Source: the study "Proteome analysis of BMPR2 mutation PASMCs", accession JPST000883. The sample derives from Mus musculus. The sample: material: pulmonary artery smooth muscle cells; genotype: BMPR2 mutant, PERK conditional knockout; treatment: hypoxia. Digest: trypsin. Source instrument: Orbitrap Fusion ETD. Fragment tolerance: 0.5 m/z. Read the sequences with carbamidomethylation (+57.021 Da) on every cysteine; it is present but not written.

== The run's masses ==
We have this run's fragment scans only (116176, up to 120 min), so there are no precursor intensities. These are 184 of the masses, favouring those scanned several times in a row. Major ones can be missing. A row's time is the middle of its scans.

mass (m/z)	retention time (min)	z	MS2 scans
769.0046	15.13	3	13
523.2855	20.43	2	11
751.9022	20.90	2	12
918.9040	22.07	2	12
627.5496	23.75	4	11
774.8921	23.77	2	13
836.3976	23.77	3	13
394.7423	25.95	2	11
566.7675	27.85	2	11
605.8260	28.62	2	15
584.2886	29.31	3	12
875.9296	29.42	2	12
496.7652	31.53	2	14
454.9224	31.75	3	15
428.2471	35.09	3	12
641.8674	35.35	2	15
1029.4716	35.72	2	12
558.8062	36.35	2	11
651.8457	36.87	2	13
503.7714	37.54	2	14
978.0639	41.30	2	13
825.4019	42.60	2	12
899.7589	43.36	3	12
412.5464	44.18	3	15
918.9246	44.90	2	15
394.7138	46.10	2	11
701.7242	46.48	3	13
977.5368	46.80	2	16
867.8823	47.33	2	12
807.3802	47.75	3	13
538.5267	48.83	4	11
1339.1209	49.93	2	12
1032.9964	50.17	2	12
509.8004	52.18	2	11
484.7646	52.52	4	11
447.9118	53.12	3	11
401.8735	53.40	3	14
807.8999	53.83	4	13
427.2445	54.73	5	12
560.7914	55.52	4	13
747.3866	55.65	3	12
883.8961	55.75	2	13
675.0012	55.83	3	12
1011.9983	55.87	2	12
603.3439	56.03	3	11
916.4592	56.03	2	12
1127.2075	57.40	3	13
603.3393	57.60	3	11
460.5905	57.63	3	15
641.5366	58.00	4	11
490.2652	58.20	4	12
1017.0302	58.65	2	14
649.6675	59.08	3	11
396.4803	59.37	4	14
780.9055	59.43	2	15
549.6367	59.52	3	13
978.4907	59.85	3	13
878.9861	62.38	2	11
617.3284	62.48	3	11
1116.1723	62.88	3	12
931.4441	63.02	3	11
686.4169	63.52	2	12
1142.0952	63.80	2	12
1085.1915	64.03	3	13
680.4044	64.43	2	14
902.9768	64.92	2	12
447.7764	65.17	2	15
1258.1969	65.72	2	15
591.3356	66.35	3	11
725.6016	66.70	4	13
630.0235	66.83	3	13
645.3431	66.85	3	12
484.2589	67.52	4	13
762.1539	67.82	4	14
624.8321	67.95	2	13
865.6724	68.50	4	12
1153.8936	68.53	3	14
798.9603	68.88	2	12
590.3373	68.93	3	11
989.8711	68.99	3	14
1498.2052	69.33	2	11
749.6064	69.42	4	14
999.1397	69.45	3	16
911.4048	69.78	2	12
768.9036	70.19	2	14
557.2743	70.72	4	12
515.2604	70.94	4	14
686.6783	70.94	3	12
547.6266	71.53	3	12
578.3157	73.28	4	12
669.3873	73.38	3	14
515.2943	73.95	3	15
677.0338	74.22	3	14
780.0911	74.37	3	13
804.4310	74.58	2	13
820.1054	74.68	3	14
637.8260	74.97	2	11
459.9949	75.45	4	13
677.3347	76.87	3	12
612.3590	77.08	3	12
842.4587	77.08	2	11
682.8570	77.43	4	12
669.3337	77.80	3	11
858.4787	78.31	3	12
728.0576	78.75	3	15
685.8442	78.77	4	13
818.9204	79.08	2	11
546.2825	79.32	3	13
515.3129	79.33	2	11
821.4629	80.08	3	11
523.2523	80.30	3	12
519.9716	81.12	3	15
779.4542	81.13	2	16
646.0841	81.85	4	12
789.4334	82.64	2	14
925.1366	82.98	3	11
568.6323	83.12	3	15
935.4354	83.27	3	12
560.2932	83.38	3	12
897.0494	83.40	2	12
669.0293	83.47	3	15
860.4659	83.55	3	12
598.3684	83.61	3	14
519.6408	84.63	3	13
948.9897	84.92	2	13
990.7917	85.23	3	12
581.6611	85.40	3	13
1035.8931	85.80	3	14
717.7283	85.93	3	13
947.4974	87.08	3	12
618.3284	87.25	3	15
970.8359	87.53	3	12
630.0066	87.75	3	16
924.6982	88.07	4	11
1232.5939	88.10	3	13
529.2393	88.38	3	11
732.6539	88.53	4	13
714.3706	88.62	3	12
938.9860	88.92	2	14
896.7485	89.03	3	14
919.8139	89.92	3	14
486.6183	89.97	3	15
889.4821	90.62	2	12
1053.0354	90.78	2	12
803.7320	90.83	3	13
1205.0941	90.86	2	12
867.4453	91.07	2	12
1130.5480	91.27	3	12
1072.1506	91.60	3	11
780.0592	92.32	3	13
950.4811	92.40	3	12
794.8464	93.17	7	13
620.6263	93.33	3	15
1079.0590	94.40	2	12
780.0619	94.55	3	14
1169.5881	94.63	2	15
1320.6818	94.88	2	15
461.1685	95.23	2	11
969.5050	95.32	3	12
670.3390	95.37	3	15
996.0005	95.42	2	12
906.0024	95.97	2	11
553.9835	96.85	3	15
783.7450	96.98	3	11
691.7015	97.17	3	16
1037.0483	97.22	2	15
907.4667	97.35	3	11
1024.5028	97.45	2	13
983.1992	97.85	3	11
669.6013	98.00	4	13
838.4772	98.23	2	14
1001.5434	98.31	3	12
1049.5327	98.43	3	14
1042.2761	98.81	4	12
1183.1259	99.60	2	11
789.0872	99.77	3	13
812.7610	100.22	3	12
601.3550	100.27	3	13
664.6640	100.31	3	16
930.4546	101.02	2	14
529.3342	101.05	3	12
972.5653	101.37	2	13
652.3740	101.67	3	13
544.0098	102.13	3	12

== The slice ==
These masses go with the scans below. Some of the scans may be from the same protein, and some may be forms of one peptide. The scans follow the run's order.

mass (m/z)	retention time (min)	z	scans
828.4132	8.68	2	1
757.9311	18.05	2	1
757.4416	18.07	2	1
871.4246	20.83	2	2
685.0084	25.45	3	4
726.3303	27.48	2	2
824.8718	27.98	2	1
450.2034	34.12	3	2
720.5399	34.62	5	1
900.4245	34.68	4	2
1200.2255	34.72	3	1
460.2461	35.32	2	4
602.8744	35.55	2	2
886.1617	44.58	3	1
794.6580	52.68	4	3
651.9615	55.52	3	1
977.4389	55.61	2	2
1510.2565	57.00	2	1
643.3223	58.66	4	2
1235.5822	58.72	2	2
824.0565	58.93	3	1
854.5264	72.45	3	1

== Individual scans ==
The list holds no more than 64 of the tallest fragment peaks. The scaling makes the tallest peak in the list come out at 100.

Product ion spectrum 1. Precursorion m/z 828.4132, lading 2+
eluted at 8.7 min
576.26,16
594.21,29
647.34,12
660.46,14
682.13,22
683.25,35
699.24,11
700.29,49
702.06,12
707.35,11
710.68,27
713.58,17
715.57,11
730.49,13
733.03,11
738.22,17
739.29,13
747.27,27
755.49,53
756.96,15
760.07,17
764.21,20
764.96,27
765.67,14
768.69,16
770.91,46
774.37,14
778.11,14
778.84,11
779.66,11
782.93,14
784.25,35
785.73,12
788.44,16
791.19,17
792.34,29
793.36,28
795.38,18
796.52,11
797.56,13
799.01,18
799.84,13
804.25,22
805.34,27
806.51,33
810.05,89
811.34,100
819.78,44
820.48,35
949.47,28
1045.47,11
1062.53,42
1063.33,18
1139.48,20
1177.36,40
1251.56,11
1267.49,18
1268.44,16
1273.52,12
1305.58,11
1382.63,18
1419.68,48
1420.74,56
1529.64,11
Fragment matches: 576.26 b5-H2O; 594.21 b5; 647.34 y5; 707.35 b6; 747.27 b7-NH3; 755.49 b13++; 760.07 y13++; 764.21 b7; 778.11 y6; 819.78 precursor-H2O++; 949.47 y8; 1045.47 y9-NH3; 1062.53 y9; 1063.33 y9 isotope; 1177.36 y10; 1267.49 b11; 1268.44 b11 isotope; 1305.58 y11; 1419.68 y12
Proposed peptide: HVNKDLGNMEENKK
Probability: 0.99
Next best: none close

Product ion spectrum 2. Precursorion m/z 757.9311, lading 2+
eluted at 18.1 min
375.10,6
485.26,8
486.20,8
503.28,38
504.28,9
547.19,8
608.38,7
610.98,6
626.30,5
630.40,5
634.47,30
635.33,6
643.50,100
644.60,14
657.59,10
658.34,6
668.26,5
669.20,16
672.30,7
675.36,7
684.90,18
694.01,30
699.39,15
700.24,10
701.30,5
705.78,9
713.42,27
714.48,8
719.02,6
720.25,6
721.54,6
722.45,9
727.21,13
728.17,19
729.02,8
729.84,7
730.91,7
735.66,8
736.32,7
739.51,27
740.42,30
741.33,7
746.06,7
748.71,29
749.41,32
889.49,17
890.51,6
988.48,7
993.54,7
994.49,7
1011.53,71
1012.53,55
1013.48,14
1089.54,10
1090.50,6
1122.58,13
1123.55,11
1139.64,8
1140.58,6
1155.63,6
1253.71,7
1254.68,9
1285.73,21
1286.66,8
Fragment matches: 375.10 b3; 485.26 b4-H2O; 503.28 b4; 504.28 b4 isotope; 669.20 b6-H2O; 684.90 b12++; 748.71 precursor-H2O++; 994.49 y9-H2O; 1012.53 y9; 1013.48 y9 isotope; 1122.58 y10-H2O; 1123.55 y10-H2O isotope; 1253.71 b11
Proposed peptide: VFKQPSKPEIVN[+0.9840]K
Probability: 0.35
Next best: VFKQ[+0.9840]PSKPEIVNK (prob. 0.35); anything else (prob. 0.30)

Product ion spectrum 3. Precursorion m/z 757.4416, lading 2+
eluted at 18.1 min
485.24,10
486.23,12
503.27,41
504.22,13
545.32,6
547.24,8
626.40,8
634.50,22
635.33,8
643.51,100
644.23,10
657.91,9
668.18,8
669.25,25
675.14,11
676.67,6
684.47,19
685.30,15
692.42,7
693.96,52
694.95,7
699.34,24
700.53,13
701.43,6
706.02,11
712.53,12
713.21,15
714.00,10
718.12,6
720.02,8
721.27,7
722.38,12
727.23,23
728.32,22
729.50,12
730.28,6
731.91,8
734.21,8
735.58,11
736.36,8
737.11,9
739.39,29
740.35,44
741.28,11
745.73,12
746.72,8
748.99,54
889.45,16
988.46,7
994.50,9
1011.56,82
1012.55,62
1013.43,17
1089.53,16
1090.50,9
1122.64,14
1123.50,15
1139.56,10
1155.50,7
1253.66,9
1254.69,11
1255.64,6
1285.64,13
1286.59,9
Fragment matches: 485.24 b4-H2O; 486.23 b4-NH3; 503.27 b4; 504.22 b4 isotope; 634.50 y11++; 669.25 b6-H2O; 699.34 y6; 700.53 y6 isotope; 994.50 y9-NH3; 1011.56 y9; 1012.55 y9 isotope; 1122.64 y10-NH3; 1139.56 y10; 1253.66 b11
Proposed peptide: VFKQPSKPEIVNK
Probability: 0.99
Next best: none close

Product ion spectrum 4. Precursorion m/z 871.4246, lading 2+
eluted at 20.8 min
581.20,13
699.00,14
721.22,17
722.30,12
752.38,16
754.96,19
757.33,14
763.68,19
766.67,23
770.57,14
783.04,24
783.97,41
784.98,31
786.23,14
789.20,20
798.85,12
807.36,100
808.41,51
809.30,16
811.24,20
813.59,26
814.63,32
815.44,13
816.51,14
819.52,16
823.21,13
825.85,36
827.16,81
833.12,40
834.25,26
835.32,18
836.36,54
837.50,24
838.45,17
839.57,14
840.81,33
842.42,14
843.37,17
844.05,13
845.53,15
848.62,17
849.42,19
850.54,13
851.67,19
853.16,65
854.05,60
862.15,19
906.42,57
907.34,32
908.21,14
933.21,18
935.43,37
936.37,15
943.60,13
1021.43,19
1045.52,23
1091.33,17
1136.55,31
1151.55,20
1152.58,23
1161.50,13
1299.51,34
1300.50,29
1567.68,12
Fragment matches: 581.20 y4; 721.22 b6; 807.36 y6; 808.41 y6 isotope; 836.36 b7; 837.50 b7 isotope; 906.42 y7; 907.34 y7 isotope; 935.43 b8; 936.37 b8 isotope; 1021.43 y8; 1136.55 y9; 1161.50 b10; 1299.51 y10; 1300.50 y10 isotope; 1567.68 b13
Proposed peptide: KSVQYDDVPEYKDR
Probability: 0.99
Next best: none close

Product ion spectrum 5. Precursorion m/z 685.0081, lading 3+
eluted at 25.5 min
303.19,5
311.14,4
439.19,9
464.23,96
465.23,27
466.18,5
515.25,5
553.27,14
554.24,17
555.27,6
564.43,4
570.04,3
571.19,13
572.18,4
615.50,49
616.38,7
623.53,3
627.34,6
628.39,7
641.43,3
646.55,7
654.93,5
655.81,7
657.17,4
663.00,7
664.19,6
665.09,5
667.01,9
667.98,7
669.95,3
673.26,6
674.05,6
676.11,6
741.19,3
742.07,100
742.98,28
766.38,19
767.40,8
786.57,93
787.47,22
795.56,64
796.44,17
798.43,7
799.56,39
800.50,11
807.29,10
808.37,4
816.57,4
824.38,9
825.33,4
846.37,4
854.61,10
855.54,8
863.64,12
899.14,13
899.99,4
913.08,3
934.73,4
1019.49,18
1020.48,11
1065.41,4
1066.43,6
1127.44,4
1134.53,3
Fragment matches: 311.14 b4-NH3; 439.19 b5-NH3; 464.23 y4; 465.23 y4 isotope; 553.27 b6-H2O; 554.24 b6-NH3; 555.27 b6-NH3 isotope; 571.19 b6; 572.18 b6 isotope; 615.50 y12++; 742.07 y15++; 786.57 b17-H2O++; 795.56 b17++; 799.56 y16++; 807.29 b9-NH3; 808.37 b9-NH3 isotope; 824.38 b9; 825.33 b9 isotope; 854.61 y17-H2O++; 863.64 y17++ or b19-H2O++; 899.14 y18++; 934.73 y19++
Proposed peptide: QGAAQDPGVPGVRPSGDPGYK
Probability: 0.90
Next best: none close

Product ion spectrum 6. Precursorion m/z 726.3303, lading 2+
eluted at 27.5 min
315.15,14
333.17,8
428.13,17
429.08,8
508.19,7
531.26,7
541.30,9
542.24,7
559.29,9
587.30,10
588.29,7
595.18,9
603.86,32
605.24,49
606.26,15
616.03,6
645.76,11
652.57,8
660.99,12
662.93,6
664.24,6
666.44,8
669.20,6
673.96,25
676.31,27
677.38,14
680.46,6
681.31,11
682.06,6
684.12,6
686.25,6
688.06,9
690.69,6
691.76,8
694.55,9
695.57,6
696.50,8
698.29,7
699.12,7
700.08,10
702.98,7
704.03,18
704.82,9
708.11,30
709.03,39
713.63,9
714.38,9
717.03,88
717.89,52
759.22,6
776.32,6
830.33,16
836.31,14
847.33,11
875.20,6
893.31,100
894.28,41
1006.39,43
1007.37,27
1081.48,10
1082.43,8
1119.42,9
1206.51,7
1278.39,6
Fragment matches: 315.15 y3-H2O; 333.17 y3; 587.30 b4-H2O; 603.86 b10++; 605.24 b4; 606.26 b4 isotope; 717.03 precursor-H2O++; 830.33 y8-NH3; 847.33 y8; 1006.39 b8; 1007.37 b8 isotope; 1119.42 b9; 1206.51 b10
Proposed peptide: M[+15.9949]WRDCPSGLSAR
Probability: 0.95
Next best: none close

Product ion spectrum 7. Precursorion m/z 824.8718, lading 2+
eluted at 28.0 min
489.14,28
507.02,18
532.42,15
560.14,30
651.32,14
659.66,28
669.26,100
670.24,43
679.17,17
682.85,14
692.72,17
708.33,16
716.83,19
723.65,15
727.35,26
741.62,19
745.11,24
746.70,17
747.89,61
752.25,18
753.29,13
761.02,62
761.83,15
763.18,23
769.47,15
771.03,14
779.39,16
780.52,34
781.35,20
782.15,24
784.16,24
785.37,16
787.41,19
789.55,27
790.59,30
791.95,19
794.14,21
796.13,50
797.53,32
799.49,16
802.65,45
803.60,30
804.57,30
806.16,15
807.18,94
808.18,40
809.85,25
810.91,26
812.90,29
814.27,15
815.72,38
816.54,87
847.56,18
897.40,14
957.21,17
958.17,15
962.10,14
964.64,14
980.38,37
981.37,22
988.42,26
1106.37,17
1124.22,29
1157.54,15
Fragment matches: 532.42 y5; 669.26 y6; 670.24 y6 isotope; 752.25 b6; 815.72 precursor-H2O++; 897.40 y8; 980.38 b8; 981.37 b8 isotope; 1157.54 y10
Proposed peptide: SEDCFILDHGRDGK
Probability: 0.99
Next best: none close

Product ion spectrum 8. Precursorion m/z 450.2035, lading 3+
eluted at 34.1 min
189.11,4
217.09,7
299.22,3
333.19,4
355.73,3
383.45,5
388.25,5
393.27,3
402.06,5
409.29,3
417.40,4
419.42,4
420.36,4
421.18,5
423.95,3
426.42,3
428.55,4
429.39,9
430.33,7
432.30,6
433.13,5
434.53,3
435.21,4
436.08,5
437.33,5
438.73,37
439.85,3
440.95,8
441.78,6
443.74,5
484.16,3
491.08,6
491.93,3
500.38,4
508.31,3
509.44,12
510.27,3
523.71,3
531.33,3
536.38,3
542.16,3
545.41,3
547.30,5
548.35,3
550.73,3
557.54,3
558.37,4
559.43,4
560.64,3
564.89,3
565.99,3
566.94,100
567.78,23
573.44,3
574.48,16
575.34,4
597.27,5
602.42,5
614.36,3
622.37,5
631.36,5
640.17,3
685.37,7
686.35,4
Fragment matches: 217.09 b2; 429.39 y7++; 484.16 y4; 509.44 y8++; 566.94 y9++; 597.27 y5
Proposed peptide: SEDCFILDHGR
Probability: 0.99
Next best: none close

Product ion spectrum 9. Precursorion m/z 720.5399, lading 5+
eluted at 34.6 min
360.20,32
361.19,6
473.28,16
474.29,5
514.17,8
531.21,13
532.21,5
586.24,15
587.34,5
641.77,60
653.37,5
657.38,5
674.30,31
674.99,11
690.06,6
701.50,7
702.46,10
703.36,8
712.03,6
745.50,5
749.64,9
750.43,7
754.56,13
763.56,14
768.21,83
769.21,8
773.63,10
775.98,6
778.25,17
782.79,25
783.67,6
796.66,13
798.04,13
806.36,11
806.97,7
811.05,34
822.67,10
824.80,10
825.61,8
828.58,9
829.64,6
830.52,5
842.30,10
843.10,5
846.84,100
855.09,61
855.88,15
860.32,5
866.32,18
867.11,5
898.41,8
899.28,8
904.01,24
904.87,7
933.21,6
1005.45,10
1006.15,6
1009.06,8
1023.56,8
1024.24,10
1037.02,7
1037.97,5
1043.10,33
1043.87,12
Fragment matches: 360.20 y4; 361.19 y4 isotope; 473.28 y5; 474.29 y5 isotope; 514.17 b5-NH3; 531.21 b5; 532.21 b5 isotope; 586.24 y6; 587.34 y6 isotope; 657.38 y7; 855.09 b17-H2O++; 1043.10 b30+++
Proposed peptide: SESNLPSSSSSESGPHRPCLKEDAGEDTALLGAGR
Probability: 0.90
Next best: none close

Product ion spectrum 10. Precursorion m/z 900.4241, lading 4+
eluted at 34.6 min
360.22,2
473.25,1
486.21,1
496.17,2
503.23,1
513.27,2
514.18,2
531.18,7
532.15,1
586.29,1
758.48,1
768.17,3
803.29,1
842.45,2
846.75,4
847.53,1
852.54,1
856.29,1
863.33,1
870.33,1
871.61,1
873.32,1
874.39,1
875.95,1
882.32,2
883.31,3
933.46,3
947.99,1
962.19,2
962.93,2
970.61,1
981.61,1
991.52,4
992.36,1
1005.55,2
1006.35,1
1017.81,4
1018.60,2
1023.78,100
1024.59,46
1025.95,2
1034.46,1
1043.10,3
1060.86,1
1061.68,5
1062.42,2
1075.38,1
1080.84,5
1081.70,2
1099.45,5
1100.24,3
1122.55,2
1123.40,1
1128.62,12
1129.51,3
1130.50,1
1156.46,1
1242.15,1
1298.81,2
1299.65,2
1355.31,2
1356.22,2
Fragment matches: 360.22 y4; 514.18 b5-NH3; 531.18 b5; 532.15 b5 isotope; 933.46 y27+++; 1023.78 y30+++; 1128.62 y33+++
Proposed peptide: SESNLPSSSSSESGPHRPCLKEDAGEDTALLGAGR
Probability: 0.99
Next best: none close

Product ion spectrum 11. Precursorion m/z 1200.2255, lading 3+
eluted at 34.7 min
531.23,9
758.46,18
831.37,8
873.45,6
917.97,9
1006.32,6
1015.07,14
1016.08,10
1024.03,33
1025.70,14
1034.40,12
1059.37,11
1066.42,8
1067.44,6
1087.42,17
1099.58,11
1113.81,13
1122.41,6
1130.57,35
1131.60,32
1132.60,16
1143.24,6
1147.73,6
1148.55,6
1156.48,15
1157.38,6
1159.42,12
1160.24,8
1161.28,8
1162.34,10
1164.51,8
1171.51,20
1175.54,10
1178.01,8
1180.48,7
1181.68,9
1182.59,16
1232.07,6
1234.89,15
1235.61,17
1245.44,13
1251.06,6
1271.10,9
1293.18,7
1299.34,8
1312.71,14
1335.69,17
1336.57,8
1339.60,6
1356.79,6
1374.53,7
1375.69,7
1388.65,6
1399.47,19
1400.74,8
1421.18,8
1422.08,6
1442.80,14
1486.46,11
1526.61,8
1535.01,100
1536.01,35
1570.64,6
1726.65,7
Fragment matches: 531.23 b5; 758.46 y8; 873.45 y9; 1015.07 y19++; 1059.37 y11; 1099.58 y32+++ or b32+++; 1130.57 y12; 1164.51 a12; 1171.51 y34+++; 1175.54 b12-NH3; 1234.89 b23++; 1245.44 y13; 1299.34 b25++; 1374.53 y14; 1375.69 y14 isotope; 1399.47 y27++; 1421.18 b27++; 1442.80 y28++; 1486.46 y29++; 1535.01 y30++; 1570.64 b16; 1726.65 b17
Proposed peptide: SESNLPSSSSSESGPHRPCLKEDAGEDTALLGAGR
Probability: 0.90
Next best: none close

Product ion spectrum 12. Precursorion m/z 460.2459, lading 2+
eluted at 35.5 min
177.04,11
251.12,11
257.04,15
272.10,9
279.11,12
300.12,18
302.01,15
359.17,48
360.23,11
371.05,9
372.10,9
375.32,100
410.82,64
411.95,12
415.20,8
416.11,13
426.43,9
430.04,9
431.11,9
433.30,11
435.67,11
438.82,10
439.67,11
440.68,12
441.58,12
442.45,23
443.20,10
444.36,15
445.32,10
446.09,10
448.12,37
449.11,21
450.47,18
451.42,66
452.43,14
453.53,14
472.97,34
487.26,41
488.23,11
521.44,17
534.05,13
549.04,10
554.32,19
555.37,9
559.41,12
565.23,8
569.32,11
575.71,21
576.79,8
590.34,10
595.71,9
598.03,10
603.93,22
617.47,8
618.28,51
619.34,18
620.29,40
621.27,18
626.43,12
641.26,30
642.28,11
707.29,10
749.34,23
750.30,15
Fragment matches: none
Proposed peptide: no peptide assigned

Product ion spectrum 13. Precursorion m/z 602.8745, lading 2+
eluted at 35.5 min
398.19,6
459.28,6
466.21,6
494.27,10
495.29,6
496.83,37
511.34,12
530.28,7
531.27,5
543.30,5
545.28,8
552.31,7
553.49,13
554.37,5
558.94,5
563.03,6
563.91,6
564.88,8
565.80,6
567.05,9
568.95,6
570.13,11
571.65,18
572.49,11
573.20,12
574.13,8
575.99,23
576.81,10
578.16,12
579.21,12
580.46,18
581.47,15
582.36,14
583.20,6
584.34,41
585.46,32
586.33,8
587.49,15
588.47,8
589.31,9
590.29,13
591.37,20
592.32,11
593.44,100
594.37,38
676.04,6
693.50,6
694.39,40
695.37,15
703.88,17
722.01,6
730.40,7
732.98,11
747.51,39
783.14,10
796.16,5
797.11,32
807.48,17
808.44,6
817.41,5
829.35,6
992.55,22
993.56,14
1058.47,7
Fragment matches: 398.19 b4; 466.21 y4-H2O; 494.27 b5-NH3; 496.83 y9++; 511.34 b5; 553.49 y10++; 590.29 b6-H2O; 591.37 b6-NH3; 593.44 precursor-H2O++; 693.50 a7; 694.39 y6; 695.37 y6 isotope; 807.48 y7; 808.44 y7 isotope; 992.55 y9; 993.56 y9 isotope; 1058.47 b10
Proposed peptide: VIGQLPLHTVK
Probability: 0.99
Next best: none close

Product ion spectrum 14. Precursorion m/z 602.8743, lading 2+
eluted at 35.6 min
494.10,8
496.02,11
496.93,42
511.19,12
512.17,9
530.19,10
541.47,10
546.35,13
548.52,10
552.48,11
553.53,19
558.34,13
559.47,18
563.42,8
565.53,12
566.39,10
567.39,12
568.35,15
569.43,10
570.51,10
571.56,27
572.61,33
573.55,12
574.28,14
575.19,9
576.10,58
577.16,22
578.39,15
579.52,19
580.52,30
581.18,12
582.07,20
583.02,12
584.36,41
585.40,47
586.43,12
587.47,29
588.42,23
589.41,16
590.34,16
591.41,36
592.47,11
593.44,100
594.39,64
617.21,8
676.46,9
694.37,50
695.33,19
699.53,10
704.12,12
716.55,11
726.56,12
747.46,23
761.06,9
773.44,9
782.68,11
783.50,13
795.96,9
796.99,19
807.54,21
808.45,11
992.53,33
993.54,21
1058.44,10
Same precursor as scan 13 and at about the same time. Shared peaks include that scan's b5, y6, y7, y9 and y9++.
Fragment matches: 496.93 y9++; 511.19 b5; 590.34 b6-H2O; 593.44 precursor-H2O++; 694.37 y6; 695.33 y6 isotope; 807.54 y7; 808.45 y7 isotope; 992.53 y9; 993.54 y9 isotope
Proposed peptide: VIGQLPLHTVK
Probability: 0.95
Next best: none close

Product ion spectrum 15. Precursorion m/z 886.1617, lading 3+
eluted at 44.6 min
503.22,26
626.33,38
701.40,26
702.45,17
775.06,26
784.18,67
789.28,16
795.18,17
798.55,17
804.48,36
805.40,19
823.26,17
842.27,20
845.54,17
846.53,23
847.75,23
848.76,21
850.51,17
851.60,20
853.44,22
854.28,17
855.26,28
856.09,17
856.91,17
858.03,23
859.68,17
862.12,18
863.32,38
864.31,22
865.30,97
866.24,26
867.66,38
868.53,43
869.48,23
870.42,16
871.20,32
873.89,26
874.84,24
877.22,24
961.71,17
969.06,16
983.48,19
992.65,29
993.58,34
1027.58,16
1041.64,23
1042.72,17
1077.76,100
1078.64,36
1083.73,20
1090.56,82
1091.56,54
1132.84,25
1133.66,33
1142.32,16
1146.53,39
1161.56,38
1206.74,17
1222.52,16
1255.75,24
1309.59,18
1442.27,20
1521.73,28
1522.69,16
Fragment matches: 503.22 y4 or b4; 775.06 b14-H2O++; 784.18 b14++; 804.48 y21+++; 846.53 y7; 853.44 y22+++; 993.58 y8; 1041.64 b9; 1042.72 b9 isotope; 1077.76 y19++ or b19++; 1090.56 y9; 1091.56 y9 isotope; 1161.56 y10; 1255.75 b22++
Proposed peptide: VFKQPSKPEIVNKAPFLETDQLK
Probability: 0.90
Next best: none close

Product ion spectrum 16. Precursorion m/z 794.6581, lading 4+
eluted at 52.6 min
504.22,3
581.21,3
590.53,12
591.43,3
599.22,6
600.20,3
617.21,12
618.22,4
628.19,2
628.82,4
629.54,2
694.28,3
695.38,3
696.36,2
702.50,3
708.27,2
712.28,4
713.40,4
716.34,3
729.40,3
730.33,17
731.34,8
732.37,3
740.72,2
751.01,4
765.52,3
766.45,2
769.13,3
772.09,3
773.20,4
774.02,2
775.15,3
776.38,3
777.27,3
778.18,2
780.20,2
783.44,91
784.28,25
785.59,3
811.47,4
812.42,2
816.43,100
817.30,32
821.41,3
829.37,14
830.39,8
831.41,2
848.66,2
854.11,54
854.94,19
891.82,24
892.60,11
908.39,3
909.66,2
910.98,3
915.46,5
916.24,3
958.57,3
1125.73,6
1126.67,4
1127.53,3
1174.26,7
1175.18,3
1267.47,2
Fragment matches: 504.22 b5; 590.53 y11++; 599.22 b6-H2O; 600.20 b6-H2O isotope; 617.21 b6; 618.22 b6 isotope; 730.33 b7; 731.34 b7 isotope; 783.44 y22+++; 811.47 y7; 812.42 y7 isotope; 816.43 y23+++; 829.37 b8; 830.39 b8 isotope; 854.11 y24+++; 891.82 y25+++; 908.39 b9-H2O
Proposed peptide: SSEEALIVPPDAVAVDCKDPGDVVPVGQRR
Probability: 0.90
Next best: none close

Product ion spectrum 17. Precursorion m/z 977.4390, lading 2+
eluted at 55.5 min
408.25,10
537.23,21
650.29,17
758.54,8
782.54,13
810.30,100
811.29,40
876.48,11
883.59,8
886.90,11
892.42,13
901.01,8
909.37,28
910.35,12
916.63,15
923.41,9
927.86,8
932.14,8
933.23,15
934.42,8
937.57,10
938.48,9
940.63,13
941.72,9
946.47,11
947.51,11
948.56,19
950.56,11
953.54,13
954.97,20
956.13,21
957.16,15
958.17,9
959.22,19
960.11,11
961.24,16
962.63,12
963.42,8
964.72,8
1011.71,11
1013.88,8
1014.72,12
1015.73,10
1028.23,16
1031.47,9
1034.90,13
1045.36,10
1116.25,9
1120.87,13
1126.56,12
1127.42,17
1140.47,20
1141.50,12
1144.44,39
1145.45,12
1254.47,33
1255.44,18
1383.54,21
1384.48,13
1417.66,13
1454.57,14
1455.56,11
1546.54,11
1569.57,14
Fragment matches: 408.25 y3; 537.23 y4; 650.29 y5; 810.30 y6; 811.29 y6 isotope; 892.42 y15++ or y7-NH3; 909.37 y7; 910.35 y7 isotope; 1045.36 b10; 1127.42 b11-NH3; 1140.47 y9; 1141.50 y9 isotope; 1144.44 b11; 1145.45 b11 isotope; 1254.47 y10; 1255.44 y10 isotope; 1383.54 y11; 1384.48 y11 isotope; 1417.66 b13; 1454.57 y12; 1455.56 y12 isotope; 1546.54 b14; 1569.57 y13
Proposed peptide: GIDVDAENCAVCIENFK
Probability: 0.99
Next best: none close

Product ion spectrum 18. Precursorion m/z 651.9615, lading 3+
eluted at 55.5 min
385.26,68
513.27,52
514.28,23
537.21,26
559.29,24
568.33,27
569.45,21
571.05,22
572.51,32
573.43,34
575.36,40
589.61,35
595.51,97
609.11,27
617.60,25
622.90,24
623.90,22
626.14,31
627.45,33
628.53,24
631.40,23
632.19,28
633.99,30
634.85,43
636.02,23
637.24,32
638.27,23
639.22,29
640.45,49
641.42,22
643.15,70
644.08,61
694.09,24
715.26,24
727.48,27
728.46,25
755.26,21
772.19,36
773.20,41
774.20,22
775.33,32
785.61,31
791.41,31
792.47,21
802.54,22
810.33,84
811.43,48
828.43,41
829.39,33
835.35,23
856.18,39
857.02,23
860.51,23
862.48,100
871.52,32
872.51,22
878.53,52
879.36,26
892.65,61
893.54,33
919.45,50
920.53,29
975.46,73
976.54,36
Fragment matches: 385.26 b4; 537.21 y4; 571.05 y9++ or b6; 785.61 y13++; 810.33 y6; 811.43 y6 isotope; 835.35 y14++; 892.65 y15++
Proposed peptide: GIDVDAENCAVCIENFK
Probability: 0.90
Next best: none close

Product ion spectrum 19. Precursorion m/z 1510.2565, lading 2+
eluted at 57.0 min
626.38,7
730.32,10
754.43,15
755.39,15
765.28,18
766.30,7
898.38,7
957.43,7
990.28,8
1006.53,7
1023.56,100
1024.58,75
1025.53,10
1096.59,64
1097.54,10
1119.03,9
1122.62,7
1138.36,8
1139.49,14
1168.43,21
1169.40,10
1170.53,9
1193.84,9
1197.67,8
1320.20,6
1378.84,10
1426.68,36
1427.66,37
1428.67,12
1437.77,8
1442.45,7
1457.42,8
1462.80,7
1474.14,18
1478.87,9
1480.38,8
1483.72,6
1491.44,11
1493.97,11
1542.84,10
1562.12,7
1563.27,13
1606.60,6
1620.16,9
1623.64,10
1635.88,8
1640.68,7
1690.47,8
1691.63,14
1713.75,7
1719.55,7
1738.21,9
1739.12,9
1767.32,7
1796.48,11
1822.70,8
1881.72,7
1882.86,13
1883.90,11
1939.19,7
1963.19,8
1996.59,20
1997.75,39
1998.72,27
Fragment matches: 730.32 b7; 754.43 y7; 898.38 a9; 1006.53 y10-NH3; 1023.56 y10; 1024.58 y10 isotope; 1426.68 y13; 1427.66 y13 isotope; 1478.87 b15; 1640.68 y15
Proposed peptide: SSEEALIVPPDAVAVDCKDPGDVVPVGQR
Probability: 0.90
Next best: none close

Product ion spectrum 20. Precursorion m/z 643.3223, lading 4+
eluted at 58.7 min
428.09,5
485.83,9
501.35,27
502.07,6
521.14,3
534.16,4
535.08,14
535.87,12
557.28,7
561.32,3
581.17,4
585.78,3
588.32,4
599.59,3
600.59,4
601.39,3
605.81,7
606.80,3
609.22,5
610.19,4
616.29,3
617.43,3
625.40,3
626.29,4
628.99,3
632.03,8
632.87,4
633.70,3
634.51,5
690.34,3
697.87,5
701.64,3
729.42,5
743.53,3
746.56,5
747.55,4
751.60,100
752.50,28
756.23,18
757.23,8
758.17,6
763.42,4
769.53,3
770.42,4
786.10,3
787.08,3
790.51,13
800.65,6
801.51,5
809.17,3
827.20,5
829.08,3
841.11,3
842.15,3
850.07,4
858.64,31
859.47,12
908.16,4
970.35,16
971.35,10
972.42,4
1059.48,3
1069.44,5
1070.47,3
Fragment matches: 485.83 b9++; 501.35 y8++ or y13+++; 535.08 b10++; 609.22 b6; 632.03 b12-H2O++; 751.60 y13++; 756.23 b7; 757.23 b7 isotope; 858.64 y15++; 970.35 b9; 971.35 b9 isotope; 1069.44 b10
Proposed peptide: DHGDLAFVDVPNDSSFQIVKNPR
Probability: 0.90
Next best: none close

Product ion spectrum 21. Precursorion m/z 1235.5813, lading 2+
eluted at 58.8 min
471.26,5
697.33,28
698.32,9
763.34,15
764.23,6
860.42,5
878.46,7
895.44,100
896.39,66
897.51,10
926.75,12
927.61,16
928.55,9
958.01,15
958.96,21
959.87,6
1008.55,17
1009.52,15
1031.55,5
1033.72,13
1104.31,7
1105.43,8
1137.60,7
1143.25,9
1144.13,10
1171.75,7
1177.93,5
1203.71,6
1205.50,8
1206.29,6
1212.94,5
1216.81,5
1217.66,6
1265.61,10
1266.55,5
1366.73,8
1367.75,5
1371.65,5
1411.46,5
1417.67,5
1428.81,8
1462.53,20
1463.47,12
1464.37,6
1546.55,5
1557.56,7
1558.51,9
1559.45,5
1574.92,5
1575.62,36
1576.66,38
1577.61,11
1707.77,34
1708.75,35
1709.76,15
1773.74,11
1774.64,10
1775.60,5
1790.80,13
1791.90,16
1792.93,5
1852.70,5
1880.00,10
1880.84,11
Fragment matches: 471.26 y5; 697.33 y7; 698.32 y7 isotope; 763.34 b7; 764.23 b7 isotope; 860.42 b8; 878.46 y9-NH3; 895.44 y9; 896.39 y9 isotope; 1008.55 y10; 1033.72 y19++; 1104.31 b10; 1137.60 y11; 1205.50 b11; 1265.61 y12; 1266.55 y12 isotope; 1366.73 y13; 1367.75 y13 isotope; 1462.53 b13; 1463.47 b13 isotope; 1557.56 b14-H2O; 1575.62 b14; 1576.66 b14 isotope; 1707.77 y16; 1708.75 y16 isotope; 1773.74 b16; 1774.64 b16 isotope; 1852.70 b17-H2O; 1880.00 y18; 1880.84 y18 isotope
Proposed peptide: ALGYWGDPEDTQELPTPEAAPGR
Probability: 0.99
Next best: none close

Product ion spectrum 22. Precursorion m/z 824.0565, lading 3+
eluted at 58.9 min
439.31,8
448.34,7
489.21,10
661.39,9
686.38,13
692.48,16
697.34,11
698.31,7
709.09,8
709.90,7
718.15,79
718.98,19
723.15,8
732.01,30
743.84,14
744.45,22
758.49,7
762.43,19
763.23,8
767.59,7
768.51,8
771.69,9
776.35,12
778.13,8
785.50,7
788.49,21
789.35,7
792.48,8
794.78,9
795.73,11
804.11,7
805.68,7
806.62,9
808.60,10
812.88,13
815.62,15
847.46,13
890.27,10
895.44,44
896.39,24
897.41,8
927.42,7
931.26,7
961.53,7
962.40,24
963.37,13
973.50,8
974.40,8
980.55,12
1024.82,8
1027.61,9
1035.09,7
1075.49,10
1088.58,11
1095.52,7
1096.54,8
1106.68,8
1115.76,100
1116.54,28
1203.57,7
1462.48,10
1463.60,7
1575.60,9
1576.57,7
Same neutral mass as scan 21, at another charge and at about the same time. Recurring here: scan 21's b13, b14, y7 and y9.
Fragment matches: 448.34 y9++; 697.34 y7; 732.01 b13++; 788.49 b14++; 895.44 y9; 896.39 y9 isotope; 1462.48 b13; 1463.60 b13 isotope; 1575.60 b14; 1576.57 b14 isotope
Proposed peptide: ALGYWGDPEDTQELPTPEAAPGR
Probability: 0.60
Next best: anything else (prob. 0.40)

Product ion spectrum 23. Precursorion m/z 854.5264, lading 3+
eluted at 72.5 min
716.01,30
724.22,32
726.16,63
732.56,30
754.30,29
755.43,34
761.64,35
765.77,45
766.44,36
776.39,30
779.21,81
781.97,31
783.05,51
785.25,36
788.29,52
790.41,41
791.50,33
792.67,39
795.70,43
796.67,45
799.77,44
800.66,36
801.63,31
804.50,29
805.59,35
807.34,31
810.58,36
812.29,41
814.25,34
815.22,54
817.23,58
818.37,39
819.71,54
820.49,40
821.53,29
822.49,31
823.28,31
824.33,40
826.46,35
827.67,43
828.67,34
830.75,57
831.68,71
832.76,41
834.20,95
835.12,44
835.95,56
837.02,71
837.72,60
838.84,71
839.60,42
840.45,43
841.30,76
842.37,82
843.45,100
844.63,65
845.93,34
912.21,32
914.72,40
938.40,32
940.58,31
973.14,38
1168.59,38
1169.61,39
Fragment matches: none
Proposed peptide: unidentified

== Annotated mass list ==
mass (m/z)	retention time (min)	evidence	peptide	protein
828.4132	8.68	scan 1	HVNKDLGNMEENKK	Alcam
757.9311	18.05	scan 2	VFKQPSKPEIVN[+0.9840]K (only a guess)	Alcam, if the peptide is right
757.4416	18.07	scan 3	VFKQPSKPEIVNK	Alcam
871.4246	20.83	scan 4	KSVQYDDVPEYKDR	Alcam
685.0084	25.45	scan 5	QGAAQDPGVPGVRPSGDPGYK	Il4r
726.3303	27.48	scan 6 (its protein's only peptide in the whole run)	M[+15.9949]WRDCPSGLSAR	Cirop (rests on one peptide)
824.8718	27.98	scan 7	SEDCFILDHGRDGK	Gsn
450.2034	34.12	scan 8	SEDCFILDHGR	Gsn
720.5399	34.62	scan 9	SESNLPSSSSSESGPHRPCLKEDAGEDTALLGAGR	Rnf149
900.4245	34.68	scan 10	SESNLPSSSSSESGPHRPCLKEDAGEDTALLGAGR	Rnf149
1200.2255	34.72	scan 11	SESNLPSSSSSESGPHRPCLKEDAGEDTALLGAGR	Rnf149
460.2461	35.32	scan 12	unknown	-
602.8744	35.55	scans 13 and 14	VIGQLPLHTVK	Rnf149
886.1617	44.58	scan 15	VFKQPSKPEIVNKAPFLETDQLK	Alcam
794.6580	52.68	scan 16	SSEEALIVPPDAVAVDCKDPGDVVPVGQRR	Itm2b
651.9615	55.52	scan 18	GIDVDAENCAVCIENFK	Rnf149
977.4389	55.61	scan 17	GIDVDAENCAVCIENFK	Rnf149
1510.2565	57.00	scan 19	SSEEALIVPPDAVAVDCKDPGDVVPVGQR	Itm2b
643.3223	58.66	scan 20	DHGDLAFVDVPNDSSFQIVKNPR	Arg1
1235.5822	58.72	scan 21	ALGYWGDPEDTQELPTPEAAPGR	Rnf149
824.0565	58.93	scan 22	ALGYWGDPEDTQELPTPEAAPGR (uncertain)	Rnf149, if the peptide is right
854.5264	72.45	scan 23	unknown	-

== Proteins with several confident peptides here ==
- Scans 1, 3, 4 and 15: 4 peptides of CD166 antigen (Alcam, Q61490). These scans cover residues 76-89, 130-152 and 560-573 of its 583 residues. Scan 2 may belong here too.
- Scans 7 and 8: 2 peptides of Gelsolin (Gsn, P13020). These scans cover residues 326-339 of its 780 residues.
- Scans 9, 10, 11, 13, 14, 17, 18 and 21: 4 peptides of E3 ubiquitin-protein ligase RNF149 (Rnf149, Q3U2C5). These scans cover residues 242-252, 257-273, 312-334 and 350-384 of its 394 residues. Scan 22 may belong here too.
- Scans 16 and 19: 2 peptides of Integral membrane protein 2B (Itm2b, O89051). These scans cover residues 22-51 of its 266 residues.